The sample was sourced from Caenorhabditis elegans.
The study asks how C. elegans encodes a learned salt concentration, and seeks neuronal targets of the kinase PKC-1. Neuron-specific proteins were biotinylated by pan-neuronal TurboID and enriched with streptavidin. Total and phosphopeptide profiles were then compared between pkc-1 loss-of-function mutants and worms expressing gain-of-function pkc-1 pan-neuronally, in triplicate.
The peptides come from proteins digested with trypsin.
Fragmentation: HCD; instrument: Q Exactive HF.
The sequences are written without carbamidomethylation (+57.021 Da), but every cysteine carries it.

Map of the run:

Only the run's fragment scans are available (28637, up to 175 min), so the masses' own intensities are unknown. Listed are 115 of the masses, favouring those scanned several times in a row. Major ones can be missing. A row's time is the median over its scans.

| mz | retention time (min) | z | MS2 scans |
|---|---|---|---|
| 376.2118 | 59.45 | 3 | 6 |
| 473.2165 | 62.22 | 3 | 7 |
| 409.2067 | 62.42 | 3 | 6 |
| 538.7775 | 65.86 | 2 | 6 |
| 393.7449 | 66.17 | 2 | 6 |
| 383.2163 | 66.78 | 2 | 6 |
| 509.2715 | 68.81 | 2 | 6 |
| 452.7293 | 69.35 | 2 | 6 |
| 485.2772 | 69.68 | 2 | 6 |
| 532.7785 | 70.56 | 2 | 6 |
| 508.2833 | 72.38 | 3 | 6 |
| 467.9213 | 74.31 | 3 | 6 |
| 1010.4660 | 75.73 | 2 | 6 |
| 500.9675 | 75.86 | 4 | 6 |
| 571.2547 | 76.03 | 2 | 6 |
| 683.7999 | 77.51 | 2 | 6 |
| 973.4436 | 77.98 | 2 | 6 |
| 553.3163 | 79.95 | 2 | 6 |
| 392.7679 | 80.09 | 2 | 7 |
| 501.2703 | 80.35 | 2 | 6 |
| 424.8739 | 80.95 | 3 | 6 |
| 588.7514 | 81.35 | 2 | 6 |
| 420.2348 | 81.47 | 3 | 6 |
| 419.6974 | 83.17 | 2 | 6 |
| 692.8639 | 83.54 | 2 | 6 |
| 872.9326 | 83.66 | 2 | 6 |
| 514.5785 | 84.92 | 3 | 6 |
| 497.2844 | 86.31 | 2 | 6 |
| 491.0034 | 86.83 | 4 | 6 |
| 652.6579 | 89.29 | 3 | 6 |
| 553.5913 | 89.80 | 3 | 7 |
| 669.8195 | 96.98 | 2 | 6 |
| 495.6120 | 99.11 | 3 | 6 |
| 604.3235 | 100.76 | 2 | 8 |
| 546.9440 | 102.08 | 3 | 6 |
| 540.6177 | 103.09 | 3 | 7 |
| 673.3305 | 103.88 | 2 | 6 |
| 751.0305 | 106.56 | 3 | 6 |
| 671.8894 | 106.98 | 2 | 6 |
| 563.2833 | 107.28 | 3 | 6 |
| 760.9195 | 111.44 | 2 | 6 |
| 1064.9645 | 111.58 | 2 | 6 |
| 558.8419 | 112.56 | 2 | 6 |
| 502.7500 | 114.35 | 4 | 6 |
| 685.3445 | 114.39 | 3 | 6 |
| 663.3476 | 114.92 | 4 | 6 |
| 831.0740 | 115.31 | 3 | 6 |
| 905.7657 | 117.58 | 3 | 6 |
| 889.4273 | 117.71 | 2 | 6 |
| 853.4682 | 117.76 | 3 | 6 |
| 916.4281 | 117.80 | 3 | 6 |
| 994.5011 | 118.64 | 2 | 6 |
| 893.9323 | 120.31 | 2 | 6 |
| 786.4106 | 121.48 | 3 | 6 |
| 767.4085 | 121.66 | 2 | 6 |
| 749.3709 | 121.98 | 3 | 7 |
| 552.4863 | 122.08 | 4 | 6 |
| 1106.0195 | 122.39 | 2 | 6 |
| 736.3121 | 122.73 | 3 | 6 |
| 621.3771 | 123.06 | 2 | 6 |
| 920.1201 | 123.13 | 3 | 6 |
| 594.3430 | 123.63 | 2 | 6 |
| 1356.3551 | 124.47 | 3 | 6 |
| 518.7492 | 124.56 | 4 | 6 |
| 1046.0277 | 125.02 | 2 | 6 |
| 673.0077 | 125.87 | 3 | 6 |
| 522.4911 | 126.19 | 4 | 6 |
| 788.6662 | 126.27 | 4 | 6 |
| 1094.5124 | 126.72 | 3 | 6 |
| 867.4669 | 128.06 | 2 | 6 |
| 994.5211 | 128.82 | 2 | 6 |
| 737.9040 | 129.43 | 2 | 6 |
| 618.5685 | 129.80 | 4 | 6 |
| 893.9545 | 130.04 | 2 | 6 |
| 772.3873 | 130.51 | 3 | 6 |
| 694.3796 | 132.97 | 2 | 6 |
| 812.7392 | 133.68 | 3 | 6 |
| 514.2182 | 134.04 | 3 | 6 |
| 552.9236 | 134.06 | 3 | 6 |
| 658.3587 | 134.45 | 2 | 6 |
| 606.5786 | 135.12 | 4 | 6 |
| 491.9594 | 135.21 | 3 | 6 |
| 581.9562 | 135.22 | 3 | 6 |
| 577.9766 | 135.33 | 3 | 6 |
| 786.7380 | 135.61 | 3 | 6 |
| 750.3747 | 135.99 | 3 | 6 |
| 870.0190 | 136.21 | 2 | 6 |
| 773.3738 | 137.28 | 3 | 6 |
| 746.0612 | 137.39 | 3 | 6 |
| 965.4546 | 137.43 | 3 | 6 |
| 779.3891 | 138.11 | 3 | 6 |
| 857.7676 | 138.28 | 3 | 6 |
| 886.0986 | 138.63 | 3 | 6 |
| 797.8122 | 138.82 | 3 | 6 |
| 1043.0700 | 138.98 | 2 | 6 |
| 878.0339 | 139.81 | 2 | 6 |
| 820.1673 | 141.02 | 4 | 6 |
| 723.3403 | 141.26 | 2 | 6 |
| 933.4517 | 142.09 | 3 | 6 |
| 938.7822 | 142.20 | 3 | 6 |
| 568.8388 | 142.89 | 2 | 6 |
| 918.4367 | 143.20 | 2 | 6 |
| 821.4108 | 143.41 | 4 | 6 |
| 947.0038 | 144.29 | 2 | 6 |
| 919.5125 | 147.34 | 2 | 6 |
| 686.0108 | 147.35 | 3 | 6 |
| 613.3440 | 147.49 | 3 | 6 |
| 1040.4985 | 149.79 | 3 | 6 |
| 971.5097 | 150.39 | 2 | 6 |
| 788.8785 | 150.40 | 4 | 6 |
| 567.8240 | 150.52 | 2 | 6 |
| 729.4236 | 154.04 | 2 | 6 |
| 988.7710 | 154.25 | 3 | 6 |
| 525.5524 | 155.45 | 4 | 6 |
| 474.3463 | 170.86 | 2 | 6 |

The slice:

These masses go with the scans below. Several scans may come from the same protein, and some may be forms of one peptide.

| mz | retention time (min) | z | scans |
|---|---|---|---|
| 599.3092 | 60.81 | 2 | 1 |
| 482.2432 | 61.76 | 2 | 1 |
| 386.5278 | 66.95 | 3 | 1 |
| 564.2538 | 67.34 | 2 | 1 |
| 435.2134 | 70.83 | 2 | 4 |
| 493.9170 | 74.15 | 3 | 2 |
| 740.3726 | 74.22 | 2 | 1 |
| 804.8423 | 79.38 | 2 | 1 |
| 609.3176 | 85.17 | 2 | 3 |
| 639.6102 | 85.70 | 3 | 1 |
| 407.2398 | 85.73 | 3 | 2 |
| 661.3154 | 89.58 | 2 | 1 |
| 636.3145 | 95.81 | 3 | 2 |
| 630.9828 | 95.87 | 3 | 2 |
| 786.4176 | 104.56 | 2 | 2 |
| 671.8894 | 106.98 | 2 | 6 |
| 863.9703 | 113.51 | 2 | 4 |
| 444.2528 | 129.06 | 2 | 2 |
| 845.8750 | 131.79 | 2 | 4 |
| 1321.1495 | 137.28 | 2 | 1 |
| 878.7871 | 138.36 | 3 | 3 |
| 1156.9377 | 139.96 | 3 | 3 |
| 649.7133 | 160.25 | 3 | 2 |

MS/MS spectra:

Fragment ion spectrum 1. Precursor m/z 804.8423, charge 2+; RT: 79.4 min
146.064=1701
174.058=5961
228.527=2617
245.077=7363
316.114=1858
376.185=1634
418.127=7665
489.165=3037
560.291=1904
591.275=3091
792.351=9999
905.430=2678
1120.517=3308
Annotated peaks:
mz,ion
376.185,y(3)
591.275,y(5)
792.351,y(7)
905.430,y(8)
1120.517,y(10)
174.058,b(1)
418.127,b(3)
489.165,b(4)
146.064,a(1)
245.077,internal ED
316.114,internal EDA
Plausible peptides:
1) (ac)-MEDASQLSNSQNDK 99%

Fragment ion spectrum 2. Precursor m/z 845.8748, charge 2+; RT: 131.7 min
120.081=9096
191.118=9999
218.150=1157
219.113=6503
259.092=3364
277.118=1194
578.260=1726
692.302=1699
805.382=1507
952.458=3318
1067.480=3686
Annotated peaks:
mz,ion
218.150,y(2)
578.260,y(5)
692.302,y(6)
805.382,y(7)
952.458,y(8)
1067.480,y(9)
219.113,b(2)
191.118,a(2)
259.092,internal EE
277.118,internal FE
120.081,immonium F
Plausible peptides:
1) AFEEFDFLNNMDAK 99%

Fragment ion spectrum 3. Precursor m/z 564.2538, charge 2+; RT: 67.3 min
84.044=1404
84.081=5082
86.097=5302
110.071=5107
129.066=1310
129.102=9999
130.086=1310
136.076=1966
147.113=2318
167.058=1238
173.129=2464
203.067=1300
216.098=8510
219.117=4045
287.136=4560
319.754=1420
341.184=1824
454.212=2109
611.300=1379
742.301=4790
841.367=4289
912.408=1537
Annotated peaks:
mz,ion
147.113,y(1)
454.212,y(3)
742.301,y(5)
841.367,y(6)
912.408,y(7)
216.098,b(2)
287.136,b(3)
129.102,y(1)-H2O
130.086,y(1)-NH3
84.044,immonium Q-NH3
84.081,immonium K-NH3
Plausible peptides:
1) TNAVCQCFK 99%

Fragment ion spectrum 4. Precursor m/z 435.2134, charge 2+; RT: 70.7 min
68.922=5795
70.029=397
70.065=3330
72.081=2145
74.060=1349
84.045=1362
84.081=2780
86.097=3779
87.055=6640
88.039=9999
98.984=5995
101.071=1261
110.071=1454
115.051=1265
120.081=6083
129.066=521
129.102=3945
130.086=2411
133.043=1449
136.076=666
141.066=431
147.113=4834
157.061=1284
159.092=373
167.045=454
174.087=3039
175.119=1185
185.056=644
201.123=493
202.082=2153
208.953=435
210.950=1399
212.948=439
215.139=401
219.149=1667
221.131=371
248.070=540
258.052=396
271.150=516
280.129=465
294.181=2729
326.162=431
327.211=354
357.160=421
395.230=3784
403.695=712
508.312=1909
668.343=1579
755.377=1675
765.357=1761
Annotated peaks:
mz,ion
147.113,y(1)
294.181,y(2)
395.230,y(3)
508.312,y(4)
668.343,y(5)
755.377,y(6)
202.082,b(2)
129.102,y(1)-H2O
130.086,y(1)-NH3
326.162,y(5)-NH3++
185.056,b(2)-NH3
87.055,a(1)
174.087,a(2)
215.139,internal IT
248.070,internal SC
74.060,immonium T
84.081,immonium K-NH3
86.097,immonium L/I
120.081,immonium F
133.043,immonium C(cam)
Plausible peptides:
1) NSCITFK 99%

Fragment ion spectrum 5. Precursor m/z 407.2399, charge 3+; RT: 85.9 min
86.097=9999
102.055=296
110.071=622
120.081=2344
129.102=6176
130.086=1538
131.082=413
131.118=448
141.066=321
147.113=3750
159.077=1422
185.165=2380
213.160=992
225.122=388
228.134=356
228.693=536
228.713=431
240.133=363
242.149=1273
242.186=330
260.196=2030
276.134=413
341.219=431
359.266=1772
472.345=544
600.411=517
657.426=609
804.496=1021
Annotated peaks:
mz,ion
147.113,y(1)
260.196,y(2)
359.266,y(3)
472.345,y(4)
657.426,y(6)
804.496,y(7)
159.077,b(2)
129.102,y(1)-H2O
130.086,y(1)-NH3
242.186,y(2)-H2O
141.066,b(2)-H2O
131.082,a(2)
185.165,internal IV-CO
213.160,internal IV
86.097,immonium L/I
102.055,immonium E
120.081,immonium F
Plausible peptides:
1) TGEKFNAIVLK 99%

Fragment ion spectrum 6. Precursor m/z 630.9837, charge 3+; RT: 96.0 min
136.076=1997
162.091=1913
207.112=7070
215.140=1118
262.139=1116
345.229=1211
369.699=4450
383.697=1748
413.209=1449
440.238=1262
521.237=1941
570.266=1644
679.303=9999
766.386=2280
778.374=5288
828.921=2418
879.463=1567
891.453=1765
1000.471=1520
Annotated peaks:
mz,ion
262.139,y(2)
521.237,y(4)
679.303,y(6)
778.374,y(7)
891.453,y(8)
828.921,y(15)++
1000.471,b(9)
207.112,a(2)
570.266,internal PSNRD
Plausible peptides:
1) FSPSNRDPVIVSAGW(ox)DK 40%
2) other 60%

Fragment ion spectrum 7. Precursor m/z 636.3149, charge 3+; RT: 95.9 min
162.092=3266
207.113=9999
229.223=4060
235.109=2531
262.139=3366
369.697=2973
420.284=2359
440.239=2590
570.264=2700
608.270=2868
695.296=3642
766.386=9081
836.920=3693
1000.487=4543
Annotated peaks:
mz,ion
262.139,y(2)
608.270,y(5)
695.296,y(6)
836.920,y(15)++
235.109,b(2)
1000.487,b(9)
207.113,a(2)
570.264,internal PSNRD
Plausible peptides:
1) FSPSNRDPVIVSAGW(diox)DK 40%
2) other 60%

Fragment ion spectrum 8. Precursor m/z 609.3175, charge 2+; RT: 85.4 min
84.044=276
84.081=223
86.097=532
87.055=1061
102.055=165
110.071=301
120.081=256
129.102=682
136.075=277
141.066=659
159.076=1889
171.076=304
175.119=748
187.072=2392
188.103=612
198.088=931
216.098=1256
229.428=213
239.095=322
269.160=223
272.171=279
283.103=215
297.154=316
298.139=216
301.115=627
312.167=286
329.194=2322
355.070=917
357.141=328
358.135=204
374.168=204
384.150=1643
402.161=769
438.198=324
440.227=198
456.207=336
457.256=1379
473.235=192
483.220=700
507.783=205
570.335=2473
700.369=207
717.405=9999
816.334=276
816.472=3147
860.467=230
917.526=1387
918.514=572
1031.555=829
Annotated peaks:
mz,ion
175.119,y(1)
272.171,y(2)
329.194,y(3)
457.256,y(4)
570.335,y(5)
717.405,y(6)
816.472,y(7)
917.526,y(8)
1031.555,y(9)
187.072,b(2)
301.115,b(3)
402.161,b(4)
312.167,y(3)-NH3
440.227,y(4)-NH3
700.369,y(6)-NH3
283.103,b(3)-H2O
384.150,b(4)-H2O
483.220,b(5)-H2O
159.076,a(2)
374.168,a(4)
188.103,internal NT-CO
198.088,internal NT-H2O
216.098,internal NT
84.044,immonium E-H2O
86.097,immonium L/I
87.055,immonium N
102.055,immonium E
120.081,immonium F
Plausible peptides:
1) GENTVFLQGPR 99%

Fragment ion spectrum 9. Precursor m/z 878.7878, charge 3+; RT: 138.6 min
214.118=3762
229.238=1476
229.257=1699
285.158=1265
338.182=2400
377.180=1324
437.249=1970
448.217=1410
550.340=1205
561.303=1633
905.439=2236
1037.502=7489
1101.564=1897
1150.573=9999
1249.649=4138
Annotated peaks:
mz,ion
338.182,y(2)
437.249,y(3)
550.340,y(4)
1037.502,y(8)
1150.573,y(9)
1249.649,y(10)
214.118,b(3)
377.180,b(4)
448.217,b(5)
561.303,b(6)
905.439,b(9)
1101.564,b(11)
285.158,internal VNA
Plausible peptides:
1) AAAYALQESPVVNAVLDENEIVYR 99%

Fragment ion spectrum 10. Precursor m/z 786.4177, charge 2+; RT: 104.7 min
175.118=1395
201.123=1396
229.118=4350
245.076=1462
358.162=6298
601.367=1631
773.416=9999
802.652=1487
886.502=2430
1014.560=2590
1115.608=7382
Annotated peaks:
mz,ion
175.118,y(1)
601.367,y(5)
773.416,y(7)
886.502,y(8)
1014.560,y(9)
1115.608,y(10)
229.118,b(2)
358.162,b(3)
201.123,a(2)
245.076,internal DE
Plausible peptides:
1) IDEVTQIGDVVVER 99%

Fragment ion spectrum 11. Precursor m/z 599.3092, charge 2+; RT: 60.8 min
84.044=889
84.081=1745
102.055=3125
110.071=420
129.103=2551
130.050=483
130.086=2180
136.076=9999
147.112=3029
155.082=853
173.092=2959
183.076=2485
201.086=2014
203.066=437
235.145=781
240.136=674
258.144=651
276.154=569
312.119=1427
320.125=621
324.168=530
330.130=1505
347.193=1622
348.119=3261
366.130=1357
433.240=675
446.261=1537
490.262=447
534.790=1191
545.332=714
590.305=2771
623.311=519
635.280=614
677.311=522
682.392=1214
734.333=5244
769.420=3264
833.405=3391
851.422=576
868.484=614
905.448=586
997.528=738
Annotated peaks:
mz,ion
147.112,y(1)
276.154,y(2)
347.193,y(3)
446.261,y(4)
545.332,y(5)
682.392,y(6)
769.420,y(7)
868.484,y(8)
997.528,y(9)
534.790,y(10)++
201.086,b(2)
330.130,b(3)
851.422,b(8)
129.103,y(1)-H2O
130.086,y(1)-NH3
258.144,y(2)-H2O
490.262,y(9)-H2O++
183.076,b(2)-H2O
312.119,b(3)-H2O
635.280,b(6)-H2O
734.333,b(7)-H2O
833.405,b(8)-H2O
102.055,a(1)
173.092,a(2)
590.305,parent-H2O++
324.168,internal VSH
84.044,immonium E-H2O
84.081,immonium K-NH3
110.071,immonium H
Plausible peptides:
1) EAEVSHVVAEK 99%

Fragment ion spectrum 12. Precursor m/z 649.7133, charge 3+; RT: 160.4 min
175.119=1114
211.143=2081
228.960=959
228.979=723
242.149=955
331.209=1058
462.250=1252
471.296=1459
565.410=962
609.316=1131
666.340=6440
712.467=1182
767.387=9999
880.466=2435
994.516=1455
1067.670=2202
Annotated peaks:
mz,ion
175.119,y(1)
331.209,y(3)
462.250,y(4)
609.316,y(5)
666.340,y(6)
767.387,y(7)
880.466,y(8)
994.516,y(9)
565.410,b(5)
712.467,b(6)
1067.670,b(9)
211.143,internal IP
242.149,internal LQ
471.296,internal PLLF
Plausible peptides:
1) KIPLLFLQNITGFMVGR 99%

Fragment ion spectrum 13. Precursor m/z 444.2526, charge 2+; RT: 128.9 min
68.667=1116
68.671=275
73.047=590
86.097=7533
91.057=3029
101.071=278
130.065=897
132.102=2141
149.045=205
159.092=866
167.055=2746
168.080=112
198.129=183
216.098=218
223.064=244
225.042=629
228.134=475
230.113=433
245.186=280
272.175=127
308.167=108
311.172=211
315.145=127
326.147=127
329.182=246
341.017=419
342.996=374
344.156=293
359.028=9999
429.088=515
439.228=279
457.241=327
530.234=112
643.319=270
Annotated peaks: none
Plausible peptides: no peptide assigned

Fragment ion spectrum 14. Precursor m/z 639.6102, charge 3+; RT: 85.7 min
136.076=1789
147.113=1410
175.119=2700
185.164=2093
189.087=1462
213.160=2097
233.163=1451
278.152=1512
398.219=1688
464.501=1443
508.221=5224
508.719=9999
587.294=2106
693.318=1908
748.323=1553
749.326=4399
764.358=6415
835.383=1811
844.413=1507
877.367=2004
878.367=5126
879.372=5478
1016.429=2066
Annotated peaks:
mz,ion
147.113,y(1)
278.152,y(2)
693.318,y(6)
764.358,y(7)
835.383,y(8)
189.087,b(2)
Plausible peptides:
1) TSIDNSSDDFAANTAEMK 90%

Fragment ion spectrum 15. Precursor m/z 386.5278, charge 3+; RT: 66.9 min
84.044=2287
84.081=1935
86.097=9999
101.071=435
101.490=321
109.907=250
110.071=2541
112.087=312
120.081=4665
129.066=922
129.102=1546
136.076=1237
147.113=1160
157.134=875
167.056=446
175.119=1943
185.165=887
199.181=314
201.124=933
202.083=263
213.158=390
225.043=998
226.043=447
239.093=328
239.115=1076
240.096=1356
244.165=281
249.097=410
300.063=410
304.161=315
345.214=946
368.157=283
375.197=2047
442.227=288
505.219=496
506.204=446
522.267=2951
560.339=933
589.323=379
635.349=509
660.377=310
Annotated peaks:
mz,ion
175.119,y(1)
304.161,y(2)
375.197,y(3)
522.267,y(4)
635.349,y(5)
442.227,y(7)-H2O++
239.115,b(2)-H2O
240.096,b(2)-NH3
368.157,b(3)-H2O
505.219,b(4)-H2O
506.204,b(4)-NH3
101.071,a(1)
84.044,immonium E-H2O
86.097,immonium L/I
110.071,immonium H
112.087,immonium R-NH3
120.081,immonium F
Plausible peptides:
1) QQEHIFAER 99%

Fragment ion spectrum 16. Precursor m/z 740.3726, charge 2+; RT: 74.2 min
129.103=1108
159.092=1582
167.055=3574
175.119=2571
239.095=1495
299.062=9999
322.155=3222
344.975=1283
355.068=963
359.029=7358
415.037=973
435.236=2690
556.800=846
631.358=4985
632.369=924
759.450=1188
Annotated peaks:
mz,ion
175.119,y(1)
435.236,y(3)
631.358,y(5)
759.450,y(6)
556.800,y(9)-H2O++
322.155,a(2)
159.092,immonium W
Plausible peptides:
1) WYEQNKPVPYR 90%

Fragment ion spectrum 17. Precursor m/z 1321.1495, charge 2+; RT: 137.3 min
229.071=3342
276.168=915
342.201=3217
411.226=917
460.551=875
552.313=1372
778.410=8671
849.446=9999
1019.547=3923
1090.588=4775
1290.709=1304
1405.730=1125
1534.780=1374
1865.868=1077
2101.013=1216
Annotated peaks:
mz,ion
276.168,y(2)
552.313,y(4)
778.410,y(6)
849.446,y(7)
1019.547,y(9)
1090.588,y(10)
1290.709,y(12)
1405.730,y(13)
1534.780,y(14)
1865.868,y(17)
342.201,b(3)
411.226,internal IAPE
Plausible peptides:
1) IIDLSSFDSEEDTVAGIAPEYITR 90%

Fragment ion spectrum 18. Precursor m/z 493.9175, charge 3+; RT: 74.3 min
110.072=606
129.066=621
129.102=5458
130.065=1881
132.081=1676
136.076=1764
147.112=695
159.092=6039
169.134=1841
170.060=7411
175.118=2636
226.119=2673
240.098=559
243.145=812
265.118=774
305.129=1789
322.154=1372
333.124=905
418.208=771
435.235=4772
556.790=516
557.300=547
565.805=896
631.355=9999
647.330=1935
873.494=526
The same neutral mass as scan 16, in a different charge state and at about the same time. Shared peaks include scan 16's y(1), y(3) and y(5).
Annotated peaks:
mz,ion
175.118,y(1)
435.235,y(3)
631.355,y(5)
873.494,y(7)
565.805,y(9)++
647.330,y(10)++
418.208,y(3)-NH3
556.790,y(9)-H2O++
322.154,a(2)
243.145,internal NK
136.076,immonium Y
159.092,immonium W
Plausible peptides:
1) WYEQNKPVPYR 99%

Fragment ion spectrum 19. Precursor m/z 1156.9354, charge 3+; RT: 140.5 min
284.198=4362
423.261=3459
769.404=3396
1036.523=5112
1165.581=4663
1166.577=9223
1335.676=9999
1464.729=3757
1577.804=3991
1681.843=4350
Annotated peaks:
mz,ion
423.261,y(3)
1036.523,y(9)
1165.581,y(10)
1335.676,y(12)
1464.729,y(13)
1577.804,y(14)
284.198,b(3)
769.404,b(8)
1681.843,b(16)
Plausible peptides:
1) AIVAGEVEPTKEQIDTPILEGLEGDQLAELYK 90%

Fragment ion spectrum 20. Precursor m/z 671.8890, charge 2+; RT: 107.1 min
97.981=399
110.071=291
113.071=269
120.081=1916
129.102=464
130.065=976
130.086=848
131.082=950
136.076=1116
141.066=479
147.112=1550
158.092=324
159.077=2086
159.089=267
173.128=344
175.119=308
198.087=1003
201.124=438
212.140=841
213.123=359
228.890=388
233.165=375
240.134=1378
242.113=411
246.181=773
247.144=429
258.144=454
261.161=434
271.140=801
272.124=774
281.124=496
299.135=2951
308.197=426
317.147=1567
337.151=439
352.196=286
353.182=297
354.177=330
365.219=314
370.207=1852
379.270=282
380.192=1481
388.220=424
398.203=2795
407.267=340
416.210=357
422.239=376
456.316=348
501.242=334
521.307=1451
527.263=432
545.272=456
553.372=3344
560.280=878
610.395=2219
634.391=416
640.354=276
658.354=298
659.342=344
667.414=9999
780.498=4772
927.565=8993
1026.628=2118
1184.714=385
Annotated peaks:
mz,ion
147.112,y(1)
246.181,y(2)
456.316,y(4)
553.372,y(5)
610.395,y(6)
667.414,y(7)
780.498,y(8)
927.565,y(9)
1026.628,y(10)
1184.714,y(12)
159.077,b(2)
317.147,b(4)
416.210,b(5)
129.102,y(1)-H2O
130.086,y(1)-NH3
141.066,b(2)-H2O
198.087,b(3)-H2O
299.135,b(4)-H2O
398.203,b(5)-H2O
545.272,b(6)-H2O
658.354,b(7)-H2O
131.082,a(2)
388.220,a(5)
173.128,internal TV-CO
201.124,internal TV
233.165,internal FL-CO
240.134,internal GTV-H2O
247.144,internal VF
258.144,internal GTV
261.161,internal FL
308.197,internal PPL
365.219,internal GPPL
407.267,internal PPLV
120.081,immonium F
Plausible peptides:
1) GTGTVFLGGPPLVK 99%

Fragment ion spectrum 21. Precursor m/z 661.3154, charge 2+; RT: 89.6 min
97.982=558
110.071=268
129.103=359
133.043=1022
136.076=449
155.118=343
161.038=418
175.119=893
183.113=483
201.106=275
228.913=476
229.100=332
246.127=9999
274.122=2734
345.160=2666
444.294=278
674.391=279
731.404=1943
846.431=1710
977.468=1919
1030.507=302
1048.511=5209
Annotated peaks:
mz,ion
175.119,y(1)
444.294,y(4)
674.391,y(6)
731.404,y(7)
846.431,y(8)
977.468,y(9)
1048.511,y(10)
274.122,b(2)
345.160,b(3)
1030.507,y(10)-H2O
133.043,a(1)
246.127,a(2)
Plausible peptides:
1) CIAMDGTEGLVR 99%

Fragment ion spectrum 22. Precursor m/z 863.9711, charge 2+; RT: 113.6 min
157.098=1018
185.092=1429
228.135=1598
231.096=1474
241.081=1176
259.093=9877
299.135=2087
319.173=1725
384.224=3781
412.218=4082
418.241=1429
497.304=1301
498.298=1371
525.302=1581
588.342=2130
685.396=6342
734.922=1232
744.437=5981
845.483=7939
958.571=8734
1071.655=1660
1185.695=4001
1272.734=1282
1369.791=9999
Annotated peaks:
mz,ion
319.173,y(3)
418.241,y(4)
588.342,y(6)
744.437,y(8)
845.483,y(9)
958.571,y(10)
1071.655,y(11)
1185.695,y(13)
1272.734,y(14)
1369.791,y(15)
685.396,y(15)++
734.922,y(16)++
259.093,b(2)
241.081,b(2)-H2O
231.096,a(2)
157.098,internal GV
185.092,internal PS
228.135,internal GGI
299.135,internal PSGG
412.218,internal PSGGI
525.302,internal PSGGIL
Plausible peptides:
1) EEVPSGGILTGVGIVSGR 99%

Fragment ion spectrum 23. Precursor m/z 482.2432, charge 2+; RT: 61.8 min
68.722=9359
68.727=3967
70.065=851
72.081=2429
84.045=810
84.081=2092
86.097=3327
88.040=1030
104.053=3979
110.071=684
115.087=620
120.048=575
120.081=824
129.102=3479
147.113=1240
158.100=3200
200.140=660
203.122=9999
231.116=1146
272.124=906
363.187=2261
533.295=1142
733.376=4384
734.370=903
Annotated peaks:
mz,ion
147.113,y(1)
363.187,y(3)
533.295,y(5)
733.376,y(7)
231.116,b(2)
129.102,y(1)-H2O
203.122,a(2)
272.124,internal AEA
72.081,immonium V
84.045,immonium E-H2O
84.081,immonium K-NH3
104.053,immonium M
Plausible peptides:
1) MVAEAVSEK 95%

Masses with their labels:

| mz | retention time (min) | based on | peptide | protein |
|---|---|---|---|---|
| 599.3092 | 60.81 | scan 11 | EAEVSHVVAEK | mfsd-6 |
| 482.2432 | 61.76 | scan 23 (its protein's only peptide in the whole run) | MVAEAVSEK | men-1 (rests on one peptide) |
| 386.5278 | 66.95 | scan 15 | QQEHIFAER | egl-4 |
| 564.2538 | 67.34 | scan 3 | TNAVCQCFK | raga-1 |
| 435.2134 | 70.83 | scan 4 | NSCITFK | DUF4440 domain-containing protein (Q21888) |
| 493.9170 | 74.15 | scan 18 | WYEQNKPVPYR | lec-1 |
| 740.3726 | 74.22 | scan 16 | WYEQNKPVPYR | lec-1 |
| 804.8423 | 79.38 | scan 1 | (ac)-MEDASQLSNSQNDK | cash-1 |
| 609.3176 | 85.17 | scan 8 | GENTVFLQGPR | rpl-18 |
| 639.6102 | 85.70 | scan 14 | TSIDNSSDDFAANTAEMK | mccc-2 |
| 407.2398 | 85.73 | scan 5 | TGEKFNAIVLK | rpl-18 |
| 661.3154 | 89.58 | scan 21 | CIAMDGTEGLVR | atp-2 |
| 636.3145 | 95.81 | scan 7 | FSPSNRDPVIVSAGW(diox)DK (only a guess) | rack-1, if the peptide is right |
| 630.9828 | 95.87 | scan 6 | FSPSNRDPVIVSAGW(ox)DK (only a guess) | rack-1, if the peptide is right |
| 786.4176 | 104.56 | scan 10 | IDEVTQIGDVVVER | DUF4440 domain-containing protein (Q21888) |
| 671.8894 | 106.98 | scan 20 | GTGTVFLGGPPLVK | mccc-2 |
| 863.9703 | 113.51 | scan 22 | EEVPSGGILTGVGIVSGR | mccc-2 |
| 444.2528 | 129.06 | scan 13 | unknown | - |
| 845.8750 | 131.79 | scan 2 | AFEEFDFLNNMDAK | cash-1 |
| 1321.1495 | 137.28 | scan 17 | IIDLSSFDSEEDTVAGIAPEYITR | mfsd-6 |
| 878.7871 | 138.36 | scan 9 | AAAYALQESPVVNAVLDENEIVYR | dlst-1 |
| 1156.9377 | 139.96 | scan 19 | AIVAGEVEPTKEQIDTPILEGLEGDQLAELYK | nap-1 |
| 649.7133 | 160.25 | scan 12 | KIPLLFLQNITGFMVGR | mccc-2 |

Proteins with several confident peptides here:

- Scans 1 and 2: 2 peptides of Striatin N-terminal domain-containing protein (cash-1, G5EE12). These scans cover residues 1-14 and 213-226 of its 678 residues.
- Scans 4 and 10: 2 peptides of DUF4440 domain-containing protein (CELE_R102.2, Q21888). These scans cover residues 70-83 and 114-120 of its 125 residues.
- Scans 5 and 8: 2 peptides of Large ribosomal subunit protein eL18 (rpl-18, O45946). These scans cover residues 39-49 and 133-143 of its 188 residues.
- Scans 11 and 17: 2 peptides of Major facilitator superfamily associated domain-containing protein (mfsd-6, Q95Y88). These scans cover residues 168-191 and 345-355 of its 630 residues.
- Scans 12, 14, 20 and 22: 4 peptides of Probable methylcrotonoyl-CoA carboxylase beta chain, mitochondrial (mccc-2, P34385). These scans cover residues 78-95, 157-174, 280-293 and 440-456 of its 608 residues.